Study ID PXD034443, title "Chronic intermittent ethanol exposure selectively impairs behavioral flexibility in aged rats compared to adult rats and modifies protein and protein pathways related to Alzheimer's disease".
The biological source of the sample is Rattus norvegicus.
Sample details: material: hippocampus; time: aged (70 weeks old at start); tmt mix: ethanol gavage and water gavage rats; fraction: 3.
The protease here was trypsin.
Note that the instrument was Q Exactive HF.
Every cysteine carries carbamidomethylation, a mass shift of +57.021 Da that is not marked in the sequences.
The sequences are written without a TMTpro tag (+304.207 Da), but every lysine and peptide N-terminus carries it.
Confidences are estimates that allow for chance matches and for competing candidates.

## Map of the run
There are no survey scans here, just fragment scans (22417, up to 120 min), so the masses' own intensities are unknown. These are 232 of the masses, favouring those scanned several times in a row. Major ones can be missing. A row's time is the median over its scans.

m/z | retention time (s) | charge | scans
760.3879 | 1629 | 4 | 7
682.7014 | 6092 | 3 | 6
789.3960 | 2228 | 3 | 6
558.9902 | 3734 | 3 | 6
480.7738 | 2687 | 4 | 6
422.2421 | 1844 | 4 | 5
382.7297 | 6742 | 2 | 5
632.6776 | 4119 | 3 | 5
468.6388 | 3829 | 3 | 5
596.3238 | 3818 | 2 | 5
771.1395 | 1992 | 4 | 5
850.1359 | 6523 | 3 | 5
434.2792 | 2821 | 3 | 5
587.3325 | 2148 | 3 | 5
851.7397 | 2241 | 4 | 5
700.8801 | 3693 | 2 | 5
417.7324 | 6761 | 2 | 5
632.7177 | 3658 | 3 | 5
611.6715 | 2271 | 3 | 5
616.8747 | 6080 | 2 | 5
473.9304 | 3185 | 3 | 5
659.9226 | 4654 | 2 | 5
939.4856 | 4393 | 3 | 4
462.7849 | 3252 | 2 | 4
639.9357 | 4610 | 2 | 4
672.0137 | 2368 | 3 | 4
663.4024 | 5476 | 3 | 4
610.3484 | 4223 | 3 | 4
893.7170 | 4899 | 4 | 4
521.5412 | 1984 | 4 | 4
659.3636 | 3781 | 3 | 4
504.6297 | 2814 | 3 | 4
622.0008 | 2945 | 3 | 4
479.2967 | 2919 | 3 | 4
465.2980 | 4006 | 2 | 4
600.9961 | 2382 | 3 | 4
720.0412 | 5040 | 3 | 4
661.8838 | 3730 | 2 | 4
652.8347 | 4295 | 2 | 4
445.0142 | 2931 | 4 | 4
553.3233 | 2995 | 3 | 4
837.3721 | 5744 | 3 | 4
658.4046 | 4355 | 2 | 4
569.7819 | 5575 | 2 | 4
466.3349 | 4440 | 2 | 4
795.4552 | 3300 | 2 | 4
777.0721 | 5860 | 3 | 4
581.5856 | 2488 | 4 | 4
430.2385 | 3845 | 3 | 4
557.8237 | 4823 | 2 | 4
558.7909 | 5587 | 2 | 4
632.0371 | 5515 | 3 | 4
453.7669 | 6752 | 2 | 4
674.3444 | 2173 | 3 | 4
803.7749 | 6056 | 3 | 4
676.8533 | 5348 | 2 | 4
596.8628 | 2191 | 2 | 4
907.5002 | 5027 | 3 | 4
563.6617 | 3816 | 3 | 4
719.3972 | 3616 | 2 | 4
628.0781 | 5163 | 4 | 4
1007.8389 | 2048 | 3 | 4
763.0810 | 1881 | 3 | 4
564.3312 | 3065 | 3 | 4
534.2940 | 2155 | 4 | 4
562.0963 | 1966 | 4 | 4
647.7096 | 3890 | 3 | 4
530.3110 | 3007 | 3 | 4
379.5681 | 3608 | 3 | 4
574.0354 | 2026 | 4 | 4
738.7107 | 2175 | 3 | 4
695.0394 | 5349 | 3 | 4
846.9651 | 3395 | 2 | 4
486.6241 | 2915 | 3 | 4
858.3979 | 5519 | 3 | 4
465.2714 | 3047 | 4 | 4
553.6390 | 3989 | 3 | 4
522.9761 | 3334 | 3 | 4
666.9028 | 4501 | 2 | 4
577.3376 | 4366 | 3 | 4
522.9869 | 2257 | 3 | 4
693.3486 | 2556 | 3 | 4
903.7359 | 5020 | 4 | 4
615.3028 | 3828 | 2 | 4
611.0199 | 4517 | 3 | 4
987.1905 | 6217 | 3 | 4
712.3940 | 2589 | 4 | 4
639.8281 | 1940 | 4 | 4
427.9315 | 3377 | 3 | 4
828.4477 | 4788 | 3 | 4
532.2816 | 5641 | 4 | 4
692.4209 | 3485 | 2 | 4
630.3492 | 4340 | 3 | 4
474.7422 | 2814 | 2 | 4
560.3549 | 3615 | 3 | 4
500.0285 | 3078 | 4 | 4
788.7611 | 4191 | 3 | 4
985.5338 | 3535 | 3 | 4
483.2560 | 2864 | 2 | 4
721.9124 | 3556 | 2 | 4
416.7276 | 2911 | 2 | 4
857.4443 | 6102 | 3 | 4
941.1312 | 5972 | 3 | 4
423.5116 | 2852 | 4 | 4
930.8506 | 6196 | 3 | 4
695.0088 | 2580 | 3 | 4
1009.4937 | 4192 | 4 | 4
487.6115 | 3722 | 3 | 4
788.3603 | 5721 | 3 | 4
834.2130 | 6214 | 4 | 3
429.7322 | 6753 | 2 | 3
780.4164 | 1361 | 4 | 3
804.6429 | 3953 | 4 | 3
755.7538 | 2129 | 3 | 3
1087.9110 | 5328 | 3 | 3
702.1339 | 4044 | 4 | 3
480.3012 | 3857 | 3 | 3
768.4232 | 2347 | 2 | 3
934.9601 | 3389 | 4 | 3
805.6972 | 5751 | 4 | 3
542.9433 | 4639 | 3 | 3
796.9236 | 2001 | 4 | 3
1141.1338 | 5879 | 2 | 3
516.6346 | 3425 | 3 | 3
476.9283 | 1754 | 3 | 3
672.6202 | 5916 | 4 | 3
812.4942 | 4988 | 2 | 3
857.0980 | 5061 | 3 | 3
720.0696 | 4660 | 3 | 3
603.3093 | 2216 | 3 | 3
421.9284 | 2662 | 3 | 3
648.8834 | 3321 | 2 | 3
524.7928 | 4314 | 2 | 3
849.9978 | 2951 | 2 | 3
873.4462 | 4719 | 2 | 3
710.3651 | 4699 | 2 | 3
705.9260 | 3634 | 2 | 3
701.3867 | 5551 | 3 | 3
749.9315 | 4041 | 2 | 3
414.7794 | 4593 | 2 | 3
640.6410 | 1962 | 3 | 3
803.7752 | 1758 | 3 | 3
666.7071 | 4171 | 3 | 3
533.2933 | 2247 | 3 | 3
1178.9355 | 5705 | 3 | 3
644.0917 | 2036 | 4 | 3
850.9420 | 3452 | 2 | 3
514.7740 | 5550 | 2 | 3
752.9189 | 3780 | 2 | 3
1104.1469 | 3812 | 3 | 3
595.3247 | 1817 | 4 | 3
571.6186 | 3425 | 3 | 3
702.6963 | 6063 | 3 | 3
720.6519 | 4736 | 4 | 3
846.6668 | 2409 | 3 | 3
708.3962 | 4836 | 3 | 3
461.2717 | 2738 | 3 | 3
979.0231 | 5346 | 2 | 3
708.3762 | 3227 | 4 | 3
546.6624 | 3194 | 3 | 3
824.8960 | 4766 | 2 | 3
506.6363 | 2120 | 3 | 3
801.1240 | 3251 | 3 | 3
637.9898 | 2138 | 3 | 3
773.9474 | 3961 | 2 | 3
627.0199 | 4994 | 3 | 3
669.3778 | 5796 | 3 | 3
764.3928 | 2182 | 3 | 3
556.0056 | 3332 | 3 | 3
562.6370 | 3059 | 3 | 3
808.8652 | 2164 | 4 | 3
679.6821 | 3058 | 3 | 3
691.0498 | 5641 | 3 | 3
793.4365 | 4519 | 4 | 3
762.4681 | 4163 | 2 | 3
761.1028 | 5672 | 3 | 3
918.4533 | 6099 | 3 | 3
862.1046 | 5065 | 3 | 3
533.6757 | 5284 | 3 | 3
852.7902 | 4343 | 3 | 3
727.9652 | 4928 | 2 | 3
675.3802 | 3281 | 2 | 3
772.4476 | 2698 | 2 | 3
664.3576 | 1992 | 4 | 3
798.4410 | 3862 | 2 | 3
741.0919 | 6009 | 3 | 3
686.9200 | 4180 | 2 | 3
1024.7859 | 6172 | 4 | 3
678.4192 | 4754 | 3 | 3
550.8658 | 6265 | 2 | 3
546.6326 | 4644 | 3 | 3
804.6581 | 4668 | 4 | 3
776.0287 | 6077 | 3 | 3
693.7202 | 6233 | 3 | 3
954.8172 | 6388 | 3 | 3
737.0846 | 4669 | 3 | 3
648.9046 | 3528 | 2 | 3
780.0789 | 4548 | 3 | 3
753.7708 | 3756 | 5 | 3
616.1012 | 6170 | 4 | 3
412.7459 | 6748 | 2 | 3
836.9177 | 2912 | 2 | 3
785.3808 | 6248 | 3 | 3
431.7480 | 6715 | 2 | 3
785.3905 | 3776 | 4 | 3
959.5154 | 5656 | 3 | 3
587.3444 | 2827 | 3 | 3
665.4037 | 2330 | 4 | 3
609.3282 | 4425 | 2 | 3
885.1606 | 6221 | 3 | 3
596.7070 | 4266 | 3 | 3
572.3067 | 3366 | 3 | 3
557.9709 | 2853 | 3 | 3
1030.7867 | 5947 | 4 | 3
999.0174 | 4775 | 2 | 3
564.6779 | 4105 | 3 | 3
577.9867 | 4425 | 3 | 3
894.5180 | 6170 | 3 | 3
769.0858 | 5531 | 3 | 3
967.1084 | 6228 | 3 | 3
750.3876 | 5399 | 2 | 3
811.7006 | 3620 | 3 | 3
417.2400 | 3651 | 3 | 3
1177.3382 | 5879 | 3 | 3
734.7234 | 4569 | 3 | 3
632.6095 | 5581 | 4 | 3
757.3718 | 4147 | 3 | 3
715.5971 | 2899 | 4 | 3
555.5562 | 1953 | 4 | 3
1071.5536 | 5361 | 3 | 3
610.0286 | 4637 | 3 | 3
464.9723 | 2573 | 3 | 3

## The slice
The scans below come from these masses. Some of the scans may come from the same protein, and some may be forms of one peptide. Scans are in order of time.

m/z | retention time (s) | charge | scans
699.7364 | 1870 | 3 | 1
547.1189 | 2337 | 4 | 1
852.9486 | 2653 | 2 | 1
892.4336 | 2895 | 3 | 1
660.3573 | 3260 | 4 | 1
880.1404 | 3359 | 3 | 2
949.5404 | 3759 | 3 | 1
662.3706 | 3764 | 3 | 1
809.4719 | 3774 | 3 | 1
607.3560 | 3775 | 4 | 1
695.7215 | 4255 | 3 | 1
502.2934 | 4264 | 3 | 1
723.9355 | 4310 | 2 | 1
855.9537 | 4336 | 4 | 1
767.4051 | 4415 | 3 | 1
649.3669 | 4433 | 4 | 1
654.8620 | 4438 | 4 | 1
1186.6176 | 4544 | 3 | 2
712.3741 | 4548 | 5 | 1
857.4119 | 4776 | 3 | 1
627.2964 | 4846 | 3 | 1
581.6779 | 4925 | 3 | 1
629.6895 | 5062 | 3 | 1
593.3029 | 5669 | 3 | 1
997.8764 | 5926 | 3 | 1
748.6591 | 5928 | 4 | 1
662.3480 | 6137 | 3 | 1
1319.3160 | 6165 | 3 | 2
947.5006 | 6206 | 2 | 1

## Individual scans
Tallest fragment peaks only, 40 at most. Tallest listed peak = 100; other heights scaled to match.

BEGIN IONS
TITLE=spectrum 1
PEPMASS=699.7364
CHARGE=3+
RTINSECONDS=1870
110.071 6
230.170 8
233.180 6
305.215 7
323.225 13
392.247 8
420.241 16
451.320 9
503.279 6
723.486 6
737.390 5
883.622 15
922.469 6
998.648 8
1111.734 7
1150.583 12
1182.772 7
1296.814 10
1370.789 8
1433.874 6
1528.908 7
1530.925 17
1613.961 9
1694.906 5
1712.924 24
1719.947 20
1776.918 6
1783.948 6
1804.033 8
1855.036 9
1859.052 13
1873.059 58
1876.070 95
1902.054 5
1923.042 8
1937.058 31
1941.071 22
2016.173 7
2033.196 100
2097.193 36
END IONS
Match: DM(+15.99)PHNALDKK (99%)
From: Protein-tyrosine kinase 2-beta (Ptk2b, P70600)
Assigned peaks: imm H (110.071) | tag ion (305.215) | a1 (392.247) | b1 (420.241) | y1 (451.320) | b2-64 (503.279) | b4-64 (737.390) | y2 (883.622) | b6-64 (922.469) | y3 (998.648) | y4 (1111.734) | b8-64 (1150.583) | y5 (1182.772) | y6 (1296.814) | y7 (1433.874) | y8 (1530.925) | y9-64 (1613.961) | prec (2097.193)

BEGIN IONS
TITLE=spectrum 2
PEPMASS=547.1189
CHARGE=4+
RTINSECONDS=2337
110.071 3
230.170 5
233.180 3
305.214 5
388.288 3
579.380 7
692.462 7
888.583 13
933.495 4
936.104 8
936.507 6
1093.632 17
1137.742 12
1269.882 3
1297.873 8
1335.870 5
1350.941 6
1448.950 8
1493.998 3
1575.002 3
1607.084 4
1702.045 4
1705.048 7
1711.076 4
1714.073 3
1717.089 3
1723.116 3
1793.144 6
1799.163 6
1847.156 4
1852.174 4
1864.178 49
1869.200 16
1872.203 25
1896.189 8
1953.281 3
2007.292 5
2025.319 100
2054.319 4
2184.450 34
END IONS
Match: KQKPVLQK (90%)
From: 2-oxoglutarate dehydrogenase complex component E1 (Ogdh, Q5XI78)
Assigned peaks: tag ion (305.214) | y2 (579.380) | y3 (692.462) | y5 (888.583) | a3 (1269.882) | b3 (1297.873) | y7 (1448.950) | b5 (1493.998) | b6 (1607.084)

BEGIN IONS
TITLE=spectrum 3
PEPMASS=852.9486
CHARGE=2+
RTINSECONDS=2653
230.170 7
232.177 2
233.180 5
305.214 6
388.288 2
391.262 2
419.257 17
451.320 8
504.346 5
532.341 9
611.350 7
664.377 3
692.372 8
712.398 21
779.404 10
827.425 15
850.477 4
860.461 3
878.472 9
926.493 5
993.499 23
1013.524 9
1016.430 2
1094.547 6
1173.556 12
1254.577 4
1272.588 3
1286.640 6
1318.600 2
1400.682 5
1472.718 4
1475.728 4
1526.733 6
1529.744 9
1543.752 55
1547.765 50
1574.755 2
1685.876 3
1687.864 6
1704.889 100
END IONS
Match: NICSVDTCK (99%)
From: Exo/endonuclease G (Exog, A0ABK0LY75)
Assigned peaks: tag ion (305.214) | a1 (391.262) | b1 (419.257) | y1 (451.320) | a2 (504.346) | b2 (532.341) | y2 (611.350) | a3 (664.377) | b3 (692.372) | y3 (712.398) | b4 (779.404) | y4 (827.425) | a5 (850.477) | b5-18 (860.461) | b5 (878.472) | y5 (926.493) | b6 (993.499) | y6 (1013.524) | b7 (1094.547) | y7 (1173.556) | b8 (1254.577) | y8 (1286.640) | prec (1704.889)

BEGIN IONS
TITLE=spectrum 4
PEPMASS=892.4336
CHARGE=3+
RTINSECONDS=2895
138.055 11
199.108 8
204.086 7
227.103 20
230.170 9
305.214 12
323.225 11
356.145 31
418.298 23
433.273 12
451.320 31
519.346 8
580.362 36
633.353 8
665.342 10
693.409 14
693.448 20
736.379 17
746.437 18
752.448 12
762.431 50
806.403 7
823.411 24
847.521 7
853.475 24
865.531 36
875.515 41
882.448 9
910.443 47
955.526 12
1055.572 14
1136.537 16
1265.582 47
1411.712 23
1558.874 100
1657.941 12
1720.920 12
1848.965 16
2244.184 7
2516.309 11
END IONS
Match: GESSASSPEEPEETTCLEK (99%)
From: A-kinase anchor protein 12 (Akap12, Q5QD51)
Assigned peaks: tag ion (305.214) | int(PEE) (356.145) | y1 (451.320) | y2 (580.362) | b4 (665.342) | y3 (693.448) | b5 (736.379) | b6 (823.411) | y4 (853.475) | a7 (882.448) | b7 (910.443) | y6 (1055.572) | b9 (1136.537) | b10 (1265.582)

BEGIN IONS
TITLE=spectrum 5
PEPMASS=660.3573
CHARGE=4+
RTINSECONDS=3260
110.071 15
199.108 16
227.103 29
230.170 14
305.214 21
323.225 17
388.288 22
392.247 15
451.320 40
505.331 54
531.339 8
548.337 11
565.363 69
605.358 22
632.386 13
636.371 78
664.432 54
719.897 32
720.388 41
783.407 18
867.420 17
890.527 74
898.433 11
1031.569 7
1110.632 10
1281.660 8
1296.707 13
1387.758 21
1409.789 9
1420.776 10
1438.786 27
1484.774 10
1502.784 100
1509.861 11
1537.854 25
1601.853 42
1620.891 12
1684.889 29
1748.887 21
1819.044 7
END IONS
Match: SIMM(+15.99)DGKDVM(+15.99)PEVNK (98%)
From: Glucose-6-phosphate isomerase (Gpi, Q6P6V0)
Assigned peaks: int(PE-28) (199.108) | int(PE) (227.103) | tag ion (305.214) | b1 (392.247) | y1 (451.320) | b2 (505.331) | y2-17 (548.337) | y2 (565.363) | int(DGK) (605.358) | b3 (636.371) | y3 (664.432) | int(DGKD) (720.388) | b4 (783.407) | y5 (890.527) | b5 (898.433) | b7 (1387.758) | b8-64 (1438.786) | b8-18 (1484.774) | b8 (1502.784) | b9-64 (1537.854) | b9 (1601.853) | b10-64 (1684.889) | b10 (1748.887)

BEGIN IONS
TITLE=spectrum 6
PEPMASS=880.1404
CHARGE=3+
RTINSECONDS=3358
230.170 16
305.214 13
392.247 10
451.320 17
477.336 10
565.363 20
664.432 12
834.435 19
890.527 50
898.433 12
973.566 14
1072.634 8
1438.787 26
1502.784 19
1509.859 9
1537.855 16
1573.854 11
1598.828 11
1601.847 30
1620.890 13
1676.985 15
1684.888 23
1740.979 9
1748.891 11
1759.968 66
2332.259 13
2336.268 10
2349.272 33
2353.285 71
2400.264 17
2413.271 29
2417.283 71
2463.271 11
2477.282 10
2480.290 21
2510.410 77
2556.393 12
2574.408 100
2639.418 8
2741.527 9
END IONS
Same neutral mass as scan 5, in a different charge state, but 2 min later. A modification may sit on another residue here, which would move the fragments between the two sites. The peaks in common include scan 5's b5, b8, b9, b10, y1, y2, y3 and y5.
Match: SIM(+15.99)MDGKDVM(+15.99)PEVNK (60%); alternatively SIMM(+15.99)DGKDVM(+15.99)PEVNK (40%)
The site of the modification is ambiguous.
From: Glucose-6-phosphate isomerase (Gpi, Q6P6V0)
Assigned peaks (first sequence): tag ion (305.214) | b1 (392.247) | y1 (451.320) | a2 (477.336) | y2 (565.363) | y3 (664.432) | b5-64 (834.435) | y5 (890.527) | b5 (898.433) | y6-64 (973.566) | y7-64 (1072.634) | b8-64 (1438.787) | b8 (1502.784) | b9-64 (1537.855) | a9 (1573.854) | b9 (1601.847) | y10-64 (1676.985) | b10-64 (1684.888) | y10 (1740.979) | b10 (1748.891)

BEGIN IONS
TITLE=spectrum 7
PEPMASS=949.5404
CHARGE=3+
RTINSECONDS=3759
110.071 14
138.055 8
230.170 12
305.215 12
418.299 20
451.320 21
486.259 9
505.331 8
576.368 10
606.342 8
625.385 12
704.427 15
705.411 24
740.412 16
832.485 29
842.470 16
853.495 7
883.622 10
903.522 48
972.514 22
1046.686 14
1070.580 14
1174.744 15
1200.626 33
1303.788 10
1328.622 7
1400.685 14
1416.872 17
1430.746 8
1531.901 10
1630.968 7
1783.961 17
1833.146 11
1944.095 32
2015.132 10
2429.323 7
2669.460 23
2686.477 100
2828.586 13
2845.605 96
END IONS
Match: ISAQQAPSEVDLEQYKK (99%)
From: Sec1 family domain-containing protein 1 (Scfd1, Q62991)
Assigned peaks: tag ion (305.215) | b1 (418.299) | y1 (451.320) | b2 (505.331) | b3 (576.368) | b4 (704.427) | b5 (832.485) | y2 (883.622) | b6 (903.522) | y3 (1046.686) | b8-17 (1070.580) | y4 (1174.744) | y5 (1303.788) | y6 (1416.872) | b11 (1430.746) | y7 (1531.901) | y8 (1630.968) | y11 (1944.095) | y12 (2015.132) | y16 (2429.323)

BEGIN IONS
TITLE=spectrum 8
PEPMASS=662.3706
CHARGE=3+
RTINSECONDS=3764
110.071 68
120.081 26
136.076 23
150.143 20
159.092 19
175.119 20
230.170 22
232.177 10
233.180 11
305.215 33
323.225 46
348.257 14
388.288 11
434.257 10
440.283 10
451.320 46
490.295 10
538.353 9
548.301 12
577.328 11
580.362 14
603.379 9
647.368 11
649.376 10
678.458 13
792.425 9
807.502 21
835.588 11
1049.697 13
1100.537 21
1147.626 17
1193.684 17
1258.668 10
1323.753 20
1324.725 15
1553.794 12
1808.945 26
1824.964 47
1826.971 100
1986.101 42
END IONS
Match: ENLMSALDEARK (99%)
From: Trifunctional purine biosynthetic protein adenosine-3 (Gart, A6JLG8)
Assigned peaks: tag ion (305.215) | b1 (434.257) | y1 (451.320) | b2 (548.301) | y3 (678.458) | b4 (792.425) | y4 (807.502) | y8 (1193.684) | y9 (1324.725)

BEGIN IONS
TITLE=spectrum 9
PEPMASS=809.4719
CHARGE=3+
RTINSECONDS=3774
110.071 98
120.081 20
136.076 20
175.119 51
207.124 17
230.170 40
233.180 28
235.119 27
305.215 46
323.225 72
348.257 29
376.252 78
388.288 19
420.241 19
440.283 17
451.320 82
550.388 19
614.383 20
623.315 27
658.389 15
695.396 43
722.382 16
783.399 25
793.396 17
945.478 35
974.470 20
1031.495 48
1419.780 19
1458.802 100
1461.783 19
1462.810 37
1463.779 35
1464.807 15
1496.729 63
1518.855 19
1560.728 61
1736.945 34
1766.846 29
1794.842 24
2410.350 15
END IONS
Match: DIKPDNVLLDVNGHIR (90%)
From: Serine/threonine-protein kinase MRCK beta (Cdc42bpb, Q7TT49)
Assigned peaks: imm H (110.071) | y1 (175.119) | tag ion (305.215) | b1 (420.241) | y6 (695.396) | y13-18(2+) (722.382) | y7-17 (793.396) | y13 (1461.783)

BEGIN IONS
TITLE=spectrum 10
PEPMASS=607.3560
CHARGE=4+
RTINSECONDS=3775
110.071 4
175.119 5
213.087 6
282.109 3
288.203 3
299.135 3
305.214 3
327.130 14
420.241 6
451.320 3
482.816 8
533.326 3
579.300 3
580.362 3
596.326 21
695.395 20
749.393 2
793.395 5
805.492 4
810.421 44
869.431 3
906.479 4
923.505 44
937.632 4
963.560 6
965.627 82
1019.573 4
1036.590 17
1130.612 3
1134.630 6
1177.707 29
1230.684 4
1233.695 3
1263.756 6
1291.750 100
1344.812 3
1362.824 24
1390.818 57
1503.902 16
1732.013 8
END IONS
Same neutral mass as scan 9, at another charge and at about the same time. Recurring here: scan 9's b1, y1 and y6.
Match: DIKPDNVLLDVNGHIR (99%)
From: Serine/threonine-protein kinase MRCK beta (Cdc42bpb, Q7TT49)
Assigned peaks: imm H (110.071) | y1 (175.119) | int(PD) (213.087) | y2 (288.203) | tag ion (305.214) | int(PDN) (327.130) | b1 (420.241) | b2 (533.326) | y5-17 (579.300) | y5 (596.326) | y6 (695.395) | y7-17 (793.395) | y7 (810.421) | y8-17 (906.479) | y8 (923.505) | a3 (937.632) | b3 (965.627) | y9 (1036.590) | b5 (1177.707) | a6 (1263.756) | b6 (1291.750) | a7 (1362.824) | b7 (1390.818) | b8 (1503.902) | b10 (1732.013)

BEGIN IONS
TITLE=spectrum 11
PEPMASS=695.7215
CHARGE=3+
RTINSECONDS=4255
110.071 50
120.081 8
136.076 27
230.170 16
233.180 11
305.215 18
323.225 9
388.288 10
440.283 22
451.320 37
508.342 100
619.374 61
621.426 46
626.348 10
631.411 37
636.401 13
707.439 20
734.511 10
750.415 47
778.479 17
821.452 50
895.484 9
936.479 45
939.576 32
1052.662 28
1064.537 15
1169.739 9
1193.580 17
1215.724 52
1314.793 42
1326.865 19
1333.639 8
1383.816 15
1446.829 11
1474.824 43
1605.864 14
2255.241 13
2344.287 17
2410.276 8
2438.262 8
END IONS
Match: SLNMADQEGTLIGK (99%)
From: Splicing factor, arginine/serine-rich 14 (Predicted) (Sugp2, A6KA71)
Assigned peaks: tag ion (305.215) | y1 (451.320) | y2 (508.342) | b3 (619.374) | y3 (621.426) | y4 (734.511) | b4 (750.415) | b5 (821.452) | b6 (936.479) | b7 (1064.537) | b8 (1193.580) | b10-18 (1333.639)

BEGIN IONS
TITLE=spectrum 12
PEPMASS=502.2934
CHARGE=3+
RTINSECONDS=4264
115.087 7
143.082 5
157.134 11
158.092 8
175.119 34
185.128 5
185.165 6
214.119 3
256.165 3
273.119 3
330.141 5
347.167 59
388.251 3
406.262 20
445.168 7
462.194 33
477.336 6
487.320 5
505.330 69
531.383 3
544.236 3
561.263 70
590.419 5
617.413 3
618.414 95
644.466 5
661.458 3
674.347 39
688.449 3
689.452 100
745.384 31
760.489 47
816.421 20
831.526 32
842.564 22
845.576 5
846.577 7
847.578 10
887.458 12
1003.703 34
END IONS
Match: TVLAAAIVDGDR (99%)
From: Serine/threonine-protein kinase MRCK beta (Cdc42bpb, Q7TT49)
Assigned peaks: int(AA-28) (115.087) | int(AA) (143.082) | int(LA-28) (157.134) | y1-17 (158.092) | y1 (175.119) | int(LA) (185.128) | int(AAA) (214.119) | int(LAA) (256.165) | y2-17 (273.119) | y3-17 (330.141) | y3 (347.167) | b1 (406.262) | y4-17 (445.168) | y4 (462.194) | a2 (477.336) | b2-18 (487.320) | b2 (505.330) | y5-17 (544.236) | y5 (561.263) | a3 (590.419) | b3 (618.414) | a4 (661.458) | y6 (674.347) | b4 (689.452) | y7 (745.384) | b5 (760.489) | y8 (816.421) | b6 (831.526) | y9 (887.458)

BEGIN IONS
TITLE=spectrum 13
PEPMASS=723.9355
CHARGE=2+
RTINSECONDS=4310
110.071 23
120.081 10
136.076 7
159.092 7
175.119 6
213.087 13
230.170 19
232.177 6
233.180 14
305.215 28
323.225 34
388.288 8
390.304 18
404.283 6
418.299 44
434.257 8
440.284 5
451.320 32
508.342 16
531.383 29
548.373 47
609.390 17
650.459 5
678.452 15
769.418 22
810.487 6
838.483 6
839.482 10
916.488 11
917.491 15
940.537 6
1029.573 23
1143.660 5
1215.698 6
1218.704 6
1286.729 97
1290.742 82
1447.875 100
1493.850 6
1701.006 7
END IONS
Match: LLFCTGK (55%); alternatively LIFCTGK (40%)
These differ only by I and L, which have the same mass.
From: 2-oxoglutarate dehydrogenase complex component E1 (Ogdh, Q5XI78) (or a close relative)
Assigned peaks (first sequence): imm F (120.081) | tag ion (305.215) | a1 (390.304) | b1 (418.299) | y1 (451.320) | y2 (508.342) | b2 (531.383) | y3 (609.390) | a3 (650.459) | b3 (678.452) | y4 (769.418) | a4 (810.487) | b4 (838.483) | y5 (916.488) | y6 (1029.573)

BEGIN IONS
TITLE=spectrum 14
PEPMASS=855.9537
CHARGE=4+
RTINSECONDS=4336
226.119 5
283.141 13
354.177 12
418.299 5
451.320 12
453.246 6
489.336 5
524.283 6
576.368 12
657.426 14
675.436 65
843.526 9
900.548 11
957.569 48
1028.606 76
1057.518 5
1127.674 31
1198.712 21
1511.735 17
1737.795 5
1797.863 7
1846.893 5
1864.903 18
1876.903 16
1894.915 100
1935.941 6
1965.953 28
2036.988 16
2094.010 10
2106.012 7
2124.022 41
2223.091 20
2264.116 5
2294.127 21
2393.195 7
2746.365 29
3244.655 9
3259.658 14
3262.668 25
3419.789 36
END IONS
Match: LASVPAGGAVAVSAAPGSAAPAAGSAPAAAEEK, carrying a calcium ion in place of two protons (+37.947 Da) at an undetermined site (90%)
From: Large ribosomal subunit protein P2 (Rplp2, P02401)
Assigned peaks: int(PAG) (226.119) | int(PAGG) (283.141) | int(PAGGA) (354.177) | b1 (418.299) | y1 (451.320) | int(PAGGAV) (453.246) | b2 (489.336) | b3 (576.368) | b4-18 (657.426) | b4 (675.436) | b6 (843.526) | b7 (900.548) | b8 (957.569) | b9 (1028.606) | y7 (1057.518) | b10 (1127.674) | b11 (1198.712) | y13 (1511.735) | y17 (1797.863) | y18-18 (1876.903) | y18 (1894.915) | y19 (1965.953) | y20 (2036.988) | y21-18 (2106.012) | y21 (2124.022) | y22 (2223.091) | y23 (2294.127) | y24 (2393.195) | y29 (2746.365)

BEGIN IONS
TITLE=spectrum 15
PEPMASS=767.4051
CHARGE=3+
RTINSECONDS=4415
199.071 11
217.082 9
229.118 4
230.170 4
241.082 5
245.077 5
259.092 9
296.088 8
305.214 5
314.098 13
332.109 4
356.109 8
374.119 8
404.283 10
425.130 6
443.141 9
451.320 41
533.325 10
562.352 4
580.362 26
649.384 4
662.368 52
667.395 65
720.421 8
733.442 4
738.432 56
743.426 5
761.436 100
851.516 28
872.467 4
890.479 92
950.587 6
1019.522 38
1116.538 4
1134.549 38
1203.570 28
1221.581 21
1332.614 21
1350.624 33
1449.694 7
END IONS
Match: VEEVEEDSEVLASEK (99%)
From: A-kinase anchor protein 12 (Akap12, Q5QD51)
Assigned peaks: int(SE-18) (199.071) | int(SE) (217.082) | int(EV) (229.118) | int(EE-18) (241.082) | int(ED) (245.077) | int(EE) (259.092) | tag ion (305.214) | int(EDS-18) (314.098) | int(EDS) (332.109) | int(EED-18) (356.109) | int(EED) (374.119) | b1 (404.283) | y1 (451.320) | b2 (533.325) | y2-18 (562.352) | y2 (580.362) | y3-18 (649.384) | b3 (662.368) | y3 (667.395) | y4-18 (720.421) | a4 (733.442) | y4 (738.432) | b4-18 (743.426) | b4 (761.436) | y5 (851.516) | b5-18 (872.467) | b5 (890.479) | y6 (950.587) | b6 (1019.522) | b7-18 (1116.538) | b7 (1134.549) | b8-18 (1203.570) | b8 (1221.581) | b9-18 (1332.614) | b9 (1350.624) | b10 (1449.694)

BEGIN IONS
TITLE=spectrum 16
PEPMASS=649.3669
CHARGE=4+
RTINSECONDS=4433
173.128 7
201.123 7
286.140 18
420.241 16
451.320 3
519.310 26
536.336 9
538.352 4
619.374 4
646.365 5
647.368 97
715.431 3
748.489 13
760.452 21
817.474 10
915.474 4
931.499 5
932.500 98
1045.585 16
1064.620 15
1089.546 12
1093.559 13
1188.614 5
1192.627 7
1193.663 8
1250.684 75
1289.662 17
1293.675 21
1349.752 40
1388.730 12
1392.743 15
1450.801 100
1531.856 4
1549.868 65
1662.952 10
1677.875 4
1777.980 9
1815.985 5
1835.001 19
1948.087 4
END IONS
Match: DVQIGDIVTVGECRPLSK (99%)
From: Small ribosomal subunit protein uS17 (Rps11, P62282)
Assigned peaks: int(VT-28) (173.128) | int(VT) (201.123) | int(IGD) (286.140) | b1 (420.241) | y1 (451.320) | b2 (519.310) | y2 (538.352) | a3 (619.374) | b3 (647.368) | y4 (748.489) | b4 (760.452) | b5 (817.474) | b6-17 (915.474) | b6 (932.500) | b7 (1045.585) | y6 (1064.620) | y7 (1193.663) | y8 (1250.684) | y9 (1349.752) | y10 (1450.801) | y11-18 (1531.856) | y11 (1549.868) | y12 (1662.952) | y13 (1777.980) | y14 (1835.001) | y15 (1948.087)

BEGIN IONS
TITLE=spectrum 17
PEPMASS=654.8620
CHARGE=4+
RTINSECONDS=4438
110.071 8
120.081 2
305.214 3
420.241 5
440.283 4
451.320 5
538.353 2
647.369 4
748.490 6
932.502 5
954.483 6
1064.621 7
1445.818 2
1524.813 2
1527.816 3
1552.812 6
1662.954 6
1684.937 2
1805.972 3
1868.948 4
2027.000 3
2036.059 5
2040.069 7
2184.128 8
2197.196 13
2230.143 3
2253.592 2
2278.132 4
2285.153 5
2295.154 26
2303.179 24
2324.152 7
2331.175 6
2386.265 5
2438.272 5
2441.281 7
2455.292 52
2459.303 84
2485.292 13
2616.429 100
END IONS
Match: DVQIGDIVTVGECRPLSK and a sodium ion in place of a proton (+21.982 Da), position not fixed by the fragments (40%)
From: Small ribosomal subunit protein uS17 (Rps11, P62282), if the peptide is right
Assigned peaks: tag ion (305.214) | b1 (420.241) | y1 (451.320) | y2 (538.353) | b3 (647.369) | y4 (748.490) | b6 (954.483) | y6 (1064.621) | a12 (1524.813) | b12 (1552.812) | y12 (1662.954) | b14 (1868.948) | y17 (2197.196) | prec (2616.429)

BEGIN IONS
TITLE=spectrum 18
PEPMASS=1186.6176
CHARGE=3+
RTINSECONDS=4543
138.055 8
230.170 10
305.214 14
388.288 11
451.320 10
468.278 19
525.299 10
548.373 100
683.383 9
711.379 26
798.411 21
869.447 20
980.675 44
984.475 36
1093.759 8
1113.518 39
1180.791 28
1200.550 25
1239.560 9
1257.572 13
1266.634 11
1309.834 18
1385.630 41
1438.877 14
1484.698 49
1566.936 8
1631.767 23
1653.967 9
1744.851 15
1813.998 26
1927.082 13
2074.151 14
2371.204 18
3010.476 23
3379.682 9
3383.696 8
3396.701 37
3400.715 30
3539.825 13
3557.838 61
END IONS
Match: YGWSADESGQVFICSQEESIKPK (99%)
From: Eukaryotic translation initiation factor 3 subunit K (Eif3k, A0A8I6AIB7)
Assigned peaks: tag ion (305.214) | y1 (451.320) | b1 (468.278) | b2 (525.299) | y2 (548.373) | a3 (683.383) | b3 (711.379) | b4 (798.411) | b5 (869.447) | y3 (980.675) | b6 (984.475) | y4 (1093.759) | b7 (1113.518) | y5 (1180.791) | b8 (1200.550) | b9-18 (1239.560) | b9 (1257.572) | y6 (1309.834) | b10 (1385.630) | y7 (1438.877) | b11 (1484.698) | y8 (1566.936) | b12 (1631.767) | y9 (1653.967) | b13 (1744.851) | y10 (1813.998) | y11 (1927.082) | y12 (2074.151) | b21 (3010.476) | prec (3557.838)

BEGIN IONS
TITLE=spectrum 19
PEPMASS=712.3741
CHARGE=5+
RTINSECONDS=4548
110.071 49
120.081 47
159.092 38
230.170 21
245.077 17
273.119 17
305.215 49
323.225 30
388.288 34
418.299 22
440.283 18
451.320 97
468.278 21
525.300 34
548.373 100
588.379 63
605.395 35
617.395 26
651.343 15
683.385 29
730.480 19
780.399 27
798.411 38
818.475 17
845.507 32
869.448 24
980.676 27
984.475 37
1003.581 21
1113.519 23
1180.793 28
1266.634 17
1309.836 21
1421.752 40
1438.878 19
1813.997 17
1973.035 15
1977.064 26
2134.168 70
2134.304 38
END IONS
Same neutral mass as scan 18, at another charge and at about the same time. The peaks in common include that scan's b7, y1, y2, y3, y5, y6, y7 and y10.
Match: YGWSADESGQVFICSQEESIKPK (99%)
From: Eukaryotic translation initiation factor 3 subunit K (Eif3k, A0A8I6AIB7)
Assigned peaks: imm F (120.081) | imm W (159.092) | int(DE) (245.077) | int(SGQ) (273.119) | tag ion (305.215) | a1 (440.283) | y1 (451.320) | b1 (468.278) | b2 (525.300) | y2 (548.373) | a3 (683.385) | int(SIKP) (730.480) | b4-18 (780.399) | b4 (798.411) | y9-18(2+) (818.475) | b5 (869.448) | y3 (980.676) | b6 (984.475) | b7 (1113.519) | y5 (1180.793) | y6 (1309.836) | y7 (1438.878) | y10 (1813.997)

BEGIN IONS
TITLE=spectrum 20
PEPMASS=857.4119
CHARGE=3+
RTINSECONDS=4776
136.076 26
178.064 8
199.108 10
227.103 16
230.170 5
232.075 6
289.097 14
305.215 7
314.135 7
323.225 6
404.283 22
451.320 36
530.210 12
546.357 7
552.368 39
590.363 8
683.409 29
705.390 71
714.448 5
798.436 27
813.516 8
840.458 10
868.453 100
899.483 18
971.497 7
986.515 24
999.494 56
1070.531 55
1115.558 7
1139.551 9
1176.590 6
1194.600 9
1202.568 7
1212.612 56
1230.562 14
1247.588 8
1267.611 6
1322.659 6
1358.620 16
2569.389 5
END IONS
Match: VWDYMACQPESTDMTK (99%)
From: Netrin-G1 (Ntng1, A6HV45)
Assigned peaks: imm Y (136.076) | int(PE-28) (199.108) | int(PE) (227.103) | int(AC) (232.075) | int(CQ) (289.097) | tag ion (305.215) | int(PES) (314.135) | b1 (404.283) | y1 (451.320) | int(PESTD) (530.210) | y2 (552.368) | b2 (590.363) | y3 (683.409) | b3 (705.390) | y4 (798.436) | a4 (840.458) | b4 (868.453) | y5 (899.483) | a5 (971.497) | y6 (986.515) | b5 (999.494) | b6 (1070.531) | y7 (1115.558) | y8-18 (1194.600) | a7 (1202.568) | y8 (1212.612) | b7 (1230.562) | y9-18 (1322.659) | b8 (1358.620)

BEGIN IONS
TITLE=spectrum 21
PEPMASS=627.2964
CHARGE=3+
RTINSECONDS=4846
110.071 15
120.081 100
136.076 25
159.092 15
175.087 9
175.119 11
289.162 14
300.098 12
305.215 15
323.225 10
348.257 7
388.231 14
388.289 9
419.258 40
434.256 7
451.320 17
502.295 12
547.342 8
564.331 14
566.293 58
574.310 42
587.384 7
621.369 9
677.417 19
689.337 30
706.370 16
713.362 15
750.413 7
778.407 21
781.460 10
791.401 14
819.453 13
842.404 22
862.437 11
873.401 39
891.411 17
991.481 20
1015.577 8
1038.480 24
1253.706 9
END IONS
Match: NM(+15.99)FEFW(+15.99)DWVGGR (90%)
From: Glucose-6-phosphate isomerase (Gpi, Q6P6V0)
Assigned peaks: imm F (120.081) | imm W (159.092) | y1 (175.119) | y3 (289.162) | tag ion (305.215) | y4 (388.231) | b1 (419.258) | b2-64 (502.295) | b2 (566.293) | y5 (574.310) | y6 (689.337) | b3 (713.362) | b4-64 (778.407) | b4 (842.404) | y7-18 (873.401) | y7 (891.411) | y8 (1038.480)

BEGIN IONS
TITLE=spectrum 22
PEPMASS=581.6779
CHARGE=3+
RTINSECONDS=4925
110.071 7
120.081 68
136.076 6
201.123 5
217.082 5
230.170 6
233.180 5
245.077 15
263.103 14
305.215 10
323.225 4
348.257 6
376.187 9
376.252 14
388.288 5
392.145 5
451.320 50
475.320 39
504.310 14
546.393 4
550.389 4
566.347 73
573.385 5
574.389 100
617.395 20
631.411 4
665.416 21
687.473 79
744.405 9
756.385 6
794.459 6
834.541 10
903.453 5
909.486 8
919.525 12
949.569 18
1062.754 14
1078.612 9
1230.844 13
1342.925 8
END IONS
Match: GIVFLDEVDK (90%); alternatively GIVLFDEVDK (5%)
The order of two neighbouring residues is in doubt.
From: ATP-dependent clpX-like chaperone, mitochondrial (Clpx, Q5U2U0)
Assigned peaks (first sequence): imm F (120.081) | int(DE-28) (217.082) | int(DE) (245.077) | tag ion (305.215) | int(FLD) (376.187) | y1 (451.320) | b2 (475.320) | a3 (546.393) | y2 (566.347) | b3 (574.389) | y3 (665.416) | y4 (794.459) | b5 (834.541) | y5 (909.486) | b6 (949.569) | b7 (1078.612)

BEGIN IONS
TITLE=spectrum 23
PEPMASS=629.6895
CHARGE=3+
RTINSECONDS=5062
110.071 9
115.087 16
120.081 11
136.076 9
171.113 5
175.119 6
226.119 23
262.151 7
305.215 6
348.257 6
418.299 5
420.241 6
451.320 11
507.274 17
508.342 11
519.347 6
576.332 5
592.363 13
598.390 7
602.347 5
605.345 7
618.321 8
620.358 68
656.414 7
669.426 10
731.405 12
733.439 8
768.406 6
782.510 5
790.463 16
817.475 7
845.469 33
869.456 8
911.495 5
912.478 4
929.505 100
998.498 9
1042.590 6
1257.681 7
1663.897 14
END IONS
Match: N(+0.98)SLPQIPTLNLESR (99%)
From: Protein-tyrosine kinase 2-beta (Ptk2b, P70600)
Assigned peaks: y1 (175.119) | int(PQ) (226.119) | y2 (262.151) | tag ion (305.215) | b1 (420.241) | b2 (507.274) | a3 (592.363) | b3-18 (602.347) | y5 (618.321) | b3 (620.358) | y6 (731.405) | a5 (817.475) | b5 (845.469) | y8-18 (911.495) | y8-17 (912.478) | y8 (929.505) | y9 (1042.590)

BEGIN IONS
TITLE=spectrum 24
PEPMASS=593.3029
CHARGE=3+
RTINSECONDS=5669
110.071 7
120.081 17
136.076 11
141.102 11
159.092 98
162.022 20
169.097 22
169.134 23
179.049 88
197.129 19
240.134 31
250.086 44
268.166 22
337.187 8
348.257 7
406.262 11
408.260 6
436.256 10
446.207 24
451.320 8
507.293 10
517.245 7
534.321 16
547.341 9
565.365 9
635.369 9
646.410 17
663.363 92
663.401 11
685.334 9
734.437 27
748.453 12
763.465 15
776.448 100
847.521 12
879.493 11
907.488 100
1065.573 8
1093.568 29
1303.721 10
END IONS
Match: TQELMWPAAPVAC (99%)
From: Serine/threonine-protein kinase MRCK beta (Cdc42bpb, Q7TT49)
Assigned peaks: int(PA-28) (141.102) | imm W (159.092) | int(PA) (169.097) | int(PV-28) (169.134) | y1 (179.049) | int(PV) (197.129) | int(PAA) (240.134) | y2 (250.086) | int(APV) (268.166) | int(PAAP) (337.187) | b1 (406.262) | int(PAAPV) (436.256) | y4 (446.207) | int(PAAPVA) (507.293) | y5 (517.245) | b2 (534.321) | a3 (635.369) | b3 (663.363) | y7 (685.334) | a4 (748.453) | b4 (776.448) | a5 (879.493) | b5 (907.488) | a6 (1065.573) | b6 (1093.568)

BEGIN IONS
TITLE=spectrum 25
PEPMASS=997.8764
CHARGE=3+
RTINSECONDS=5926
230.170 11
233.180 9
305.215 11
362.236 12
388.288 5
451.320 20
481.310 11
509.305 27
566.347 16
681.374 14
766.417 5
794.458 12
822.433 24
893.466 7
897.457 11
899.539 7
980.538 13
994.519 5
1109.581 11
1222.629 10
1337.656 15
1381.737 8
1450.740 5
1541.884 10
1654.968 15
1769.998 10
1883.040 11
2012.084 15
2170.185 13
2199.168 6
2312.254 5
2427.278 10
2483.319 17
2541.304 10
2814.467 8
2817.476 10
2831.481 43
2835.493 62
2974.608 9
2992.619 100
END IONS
Match: GFPTDATLDDIKEWLDDK (99%)
From: Lupus La protein homolog (Ssb, P38656)
Assigned peaks: tag ion (305.215) | b1 (362.236) | y1 (451.320) | a2 (481.310) | b2 (509.305) | y2 (566.347) | y3 (681.374) | y4 (794.458) | b5 (822.433) | b6 (893.466) | y5 (980.538) | b7 (994.519) | y6 (1109.581) | b9 (1222.629) | b10 (1337.656) | b11 (1450.740) | y7 (1541.884) | y8 (1654.968) | y9 (1769.998) | b12 (1883.040) | b13 (2012.084) | y13 (2170.185) | y16 (2483.319) | b17 (2541.304)

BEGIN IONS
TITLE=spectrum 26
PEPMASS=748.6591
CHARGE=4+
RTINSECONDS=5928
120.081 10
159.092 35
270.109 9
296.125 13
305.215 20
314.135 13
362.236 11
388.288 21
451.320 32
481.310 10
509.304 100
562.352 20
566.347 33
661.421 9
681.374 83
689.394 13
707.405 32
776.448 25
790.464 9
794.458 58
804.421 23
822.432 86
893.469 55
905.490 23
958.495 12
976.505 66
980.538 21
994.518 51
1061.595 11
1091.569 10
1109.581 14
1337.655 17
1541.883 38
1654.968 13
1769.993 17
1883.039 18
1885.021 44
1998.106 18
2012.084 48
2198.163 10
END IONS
The same neutral mass as scan 25, at another charge and at about the same time. Shared peaks include scan 25's y2, y3, y4, y5, y6, y7, y8 and y9.
Match: GFPTDATLDDIKEWLDDK (99%)
From: Lupus La protein homolog (Ssb, P38656)
Assigned peaks: imm F (120.081) | imm W (159.092) | int(PTD-18) (296.125) | tag ion (305.215) | int(PTD) (314.135) | b1 (362.236) | y1 (451.320) | a2 (481.310) | b2 (509.304) | int(KE) (562.352) | y2 (566.347) | int(DIK) (661.421) | y3 (681.374) | b4-18 (689.394) | b4 (707.405) | y4-18 (776.448) | int(DIKE) (790.464) | y4 (794.458) | b5-18 (804.421) | b5 (822.432) | b6 (893.469) | b7-18 (976.505) | y5 (980.538) | b7 (994.518) | y6-18 (1091.569) | y6 (1109.581) | b10 (1337.655) | y7 (1541.883) | y8 (1654.968) | y9 (1769.993) | b12 (1883.039) | y10 (1885.021) | y11 (1998.106) | b13 (2012.084) | b14 (2198.163)

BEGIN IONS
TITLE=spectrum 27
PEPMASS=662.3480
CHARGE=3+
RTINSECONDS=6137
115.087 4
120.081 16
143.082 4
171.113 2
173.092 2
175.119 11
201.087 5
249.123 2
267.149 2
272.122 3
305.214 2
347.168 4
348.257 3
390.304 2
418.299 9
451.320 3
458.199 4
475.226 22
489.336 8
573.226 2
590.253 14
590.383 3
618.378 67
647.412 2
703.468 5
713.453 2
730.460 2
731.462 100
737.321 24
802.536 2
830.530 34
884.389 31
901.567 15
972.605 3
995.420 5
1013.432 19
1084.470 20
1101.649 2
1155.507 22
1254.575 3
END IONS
Match: IAELVAAEFFDQGDR (99%)
From: cGMP-specific 3',5'-cyclic phosphodiesterase (Pde5a, O54735)
Assigned peaks: int(AA-28) (115.087) | imm F (120.081) | int(AA) (143.082) | int(VA) (171.113) | int(AE-28) (173.092) | y1 (175.119) | int(AE) (201.087) | int(AAE) (272.122) | tag ion (305.214) | y3 (347.168) | a1 (390.304) | b1 (418.299) | y4-17 (458.199) | y4 (475.226) | b2 (489.336) | y5-17 (573.226) | y5 (590.253) | a3 (590.383) | b3 (618.378) | a4 (703.468) | b4-18 (713.453) | b4 (731.462) | y6 (737.321) | a5 (802.536) | b5 (830.530) | y7 (884.389) | b6 (901.567) | b7 (972.605) | y8-18 (995.420) | y8 (1013.432) | y9 (1084.470) | b8 (1101.649) | y10 (1155.507) | y11 (1254.575)

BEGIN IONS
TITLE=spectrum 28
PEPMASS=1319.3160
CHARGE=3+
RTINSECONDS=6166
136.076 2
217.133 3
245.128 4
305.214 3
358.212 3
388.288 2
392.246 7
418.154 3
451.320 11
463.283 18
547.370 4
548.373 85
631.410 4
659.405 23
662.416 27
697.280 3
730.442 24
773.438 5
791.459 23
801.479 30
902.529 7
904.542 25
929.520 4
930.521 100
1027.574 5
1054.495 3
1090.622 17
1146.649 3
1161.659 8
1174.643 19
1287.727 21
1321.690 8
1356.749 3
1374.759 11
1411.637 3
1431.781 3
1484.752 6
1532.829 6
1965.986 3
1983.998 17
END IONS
Match: SAPVAAEPFLSGTSSNYVEEMYCAWLENPK (99%)
From: 2-oxoglutarate dehydrogenase complex component E1 (Ogdh, Q5XI78)
Assigned peaks: imm Y (136.076) | int(PF-28) (217.133) | int(PF) (245.128) | tag ion (305.214) | int(PFL) (358.212) | b1 (392.246) | int(CAW) (418.154) | y1 (451.320) | b2 (463.283) | y2 (548.373) | a4 (631.410) | b4 (659.405) | y3 (662.416) | b5 (730.442) | y4 (791.459) | b6 (801.479) | a7 (902.529) | y5 (904.542) | b7 (930.521) | b8 (1027.574) | y6 (1090.622) | a9 (1146.649) | y7 (1161.659) | b9 (1174.643) | b10 (1287.727) | y8 (1321.690) | b11-18 (1356.749) | b11 (1374.759) | b12 (1431.781) | y9 (1484.752) | b13 (1532.829) | b17-18 (1965.986) | b17 (1983.998)

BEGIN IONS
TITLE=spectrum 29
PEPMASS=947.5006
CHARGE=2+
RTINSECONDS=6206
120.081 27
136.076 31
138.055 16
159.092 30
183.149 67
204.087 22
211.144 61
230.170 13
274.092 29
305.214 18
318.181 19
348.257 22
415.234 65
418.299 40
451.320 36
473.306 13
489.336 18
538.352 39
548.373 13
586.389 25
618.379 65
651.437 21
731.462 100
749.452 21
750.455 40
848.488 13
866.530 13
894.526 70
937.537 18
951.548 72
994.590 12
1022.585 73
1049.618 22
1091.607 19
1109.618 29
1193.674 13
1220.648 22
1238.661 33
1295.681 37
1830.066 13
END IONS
Match: LAELYGASEGPSPLW (99%)
From: Cadherin-20 (Cdh20, Q5DWV1)
Assigned peaks: imm Y (136.076) | imm W (159.092) | int(PL-28) (183.149) | int(PL) (211.144) | tag ion (305.214) | y2 (318.181) | y3 (415.234) | b1 (418.299) | b2 (489.336) | b3 (618.379) | b4 (731.462) | a5 (866.530) | b5 (894.526) | b6 (951.548) | a7 (994.590) | b7 (1022.585) | b8-18 (1091.607) | b8 (1109.618) | b9-18 (1220.648) | b9 (1238.661) | b10 (1295.681)

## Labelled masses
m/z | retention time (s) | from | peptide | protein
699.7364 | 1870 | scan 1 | DM(+15.99)PHNALDKK | Ptk2b
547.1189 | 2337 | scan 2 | KQKPVLQK | Ogdh
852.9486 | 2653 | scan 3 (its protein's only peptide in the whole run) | NICSVDTCK | Exog (rests on one peptide)
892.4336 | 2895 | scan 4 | GESSASSPEEPEETTCLEK | Akap12
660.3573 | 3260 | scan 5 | SIMM(+15.99)DGKDVM(+15.99)PEVNK | Gpi
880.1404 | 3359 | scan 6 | SIM(+15.99)MDGKDVM(+15.99)PEVNK (site uncertain) | Gpi
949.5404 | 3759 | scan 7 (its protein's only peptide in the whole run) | ISAQQAPSEVDLEQYKK | Scfd1 (rests on one peptide)
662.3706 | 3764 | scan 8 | ENLMSALDEARK | Gart
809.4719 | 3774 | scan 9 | DIKPDNVLLDVNGHIR | Cdc42bpb
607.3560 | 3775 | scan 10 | DIKPDNVLLDVNGHIR | Cdc42bpb
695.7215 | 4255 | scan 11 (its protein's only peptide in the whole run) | SLNMADQEGTLIGK | Sugp2 (rests on one peptide)
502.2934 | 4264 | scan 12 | TVLAAAIVDGDR | Cdc42bpb
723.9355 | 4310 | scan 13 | LLFCTGK (I or L uncertain) | Ogdh (or a close relative)
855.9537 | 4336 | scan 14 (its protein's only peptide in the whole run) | LASVPAGGAVAVSAAPGSAAPAAGSAPAAAEEK and a calcium ion in place of two protons (+37.947 Da), position not fixed by the fragments | Rplp2 (rests on one peptide)
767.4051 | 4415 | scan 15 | VEEVEEDSEVLASEK | Akap12
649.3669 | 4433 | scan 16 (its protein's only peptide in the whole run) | DVQIGDIVTVGECRPLSK | Rps11 (rests on one peptide)
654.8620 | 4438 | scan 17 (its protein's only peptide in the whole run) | DVQIGDIVTVGECRPLSK with a sodium ion in place of a proton (+21.982 Da) (unlocalised) (only a guess) | Rps11, if the peptide is right (rests on one peptide)
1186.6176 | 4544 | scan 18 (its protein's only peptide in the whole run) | YGWSADESGQVFICSQEESIKPK | Eif3k (rests on one peptide)
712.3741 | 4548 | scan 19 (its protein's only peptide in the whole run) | YGWSADESGQVFICSQEESIKPK | Eif3k (rests on one peptide)
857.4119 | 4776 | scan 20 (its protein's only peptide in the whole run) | VWDYMACQPESTDMTK | Ntng1 (rests on one peptide)
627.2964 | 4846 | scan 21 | NM(+15.99)FEFW(+15.99)DWVGGR | Gpi
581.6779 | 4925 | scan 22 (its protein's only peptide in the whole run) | GIVFLDEVDK | Clpx (rests on one peptide)
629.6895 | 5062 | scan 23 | N(+0.98)SLPQIPTLNLESR | Ptk2b
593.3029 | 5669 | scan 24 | TQELMWPAAPVAC | Cdc42bpb
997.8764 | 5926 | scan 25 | GFPTDATLDDIKEWLDDK | Ssb
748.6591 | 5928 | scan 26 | GFPTDATLDDIKEWLDDK | Ssb
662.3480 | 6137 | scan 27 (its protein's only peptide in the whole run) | IAELVAAEFFDQGDR | Pde5a (rests on one peptide)
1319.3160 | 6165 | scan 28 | SAPVAAEPFLSGTSSNYVEEMYCAWLENPK | Ogdh
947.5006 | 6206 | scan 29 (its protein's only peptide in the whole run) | LAELYGASEGPSPLW | Cdh20 (rests on one peptide)

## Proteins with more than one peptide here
- Scans 1 and 23: 2 peptides of Protein-tyrosine kinase 2-beta (Ptk2b, P70600). These scans cover residues 189-198 and 374-387 of its 1009 residues.
- Scans 2, 13 and 28: 3 peptides of 2-oxoglutarate dehydrogenase complex component E1 (Ogdh, Q5XI78). These scans cover residues 41-70, 532-539 and 901-907 of its 1023 residues. 1 of the peptides could also come from a close relative.
- Scans 4 and 15: 2 peptides of A-kinase anchor protein 12 (Akap12, Q5QD51). These scans cover residues 550-568 and 1052-1066 of its 1687 residues.
- Scans 5, 6 and 21: 2 peptides of Glucose-6-phosphate isomerase (Gpi, Q6P6V0). These scans cover residues 110-124 and 262-273 of its 558 residues.
- Scans 9, 10, 12 and 24: 3 peptides of Serine/threonine-protein kinase MRCK beta (Cdc42bpb, Q7TT49). These scans cover residues 200-215, 1243-1254 and 1459-1471 of its 1713 residues.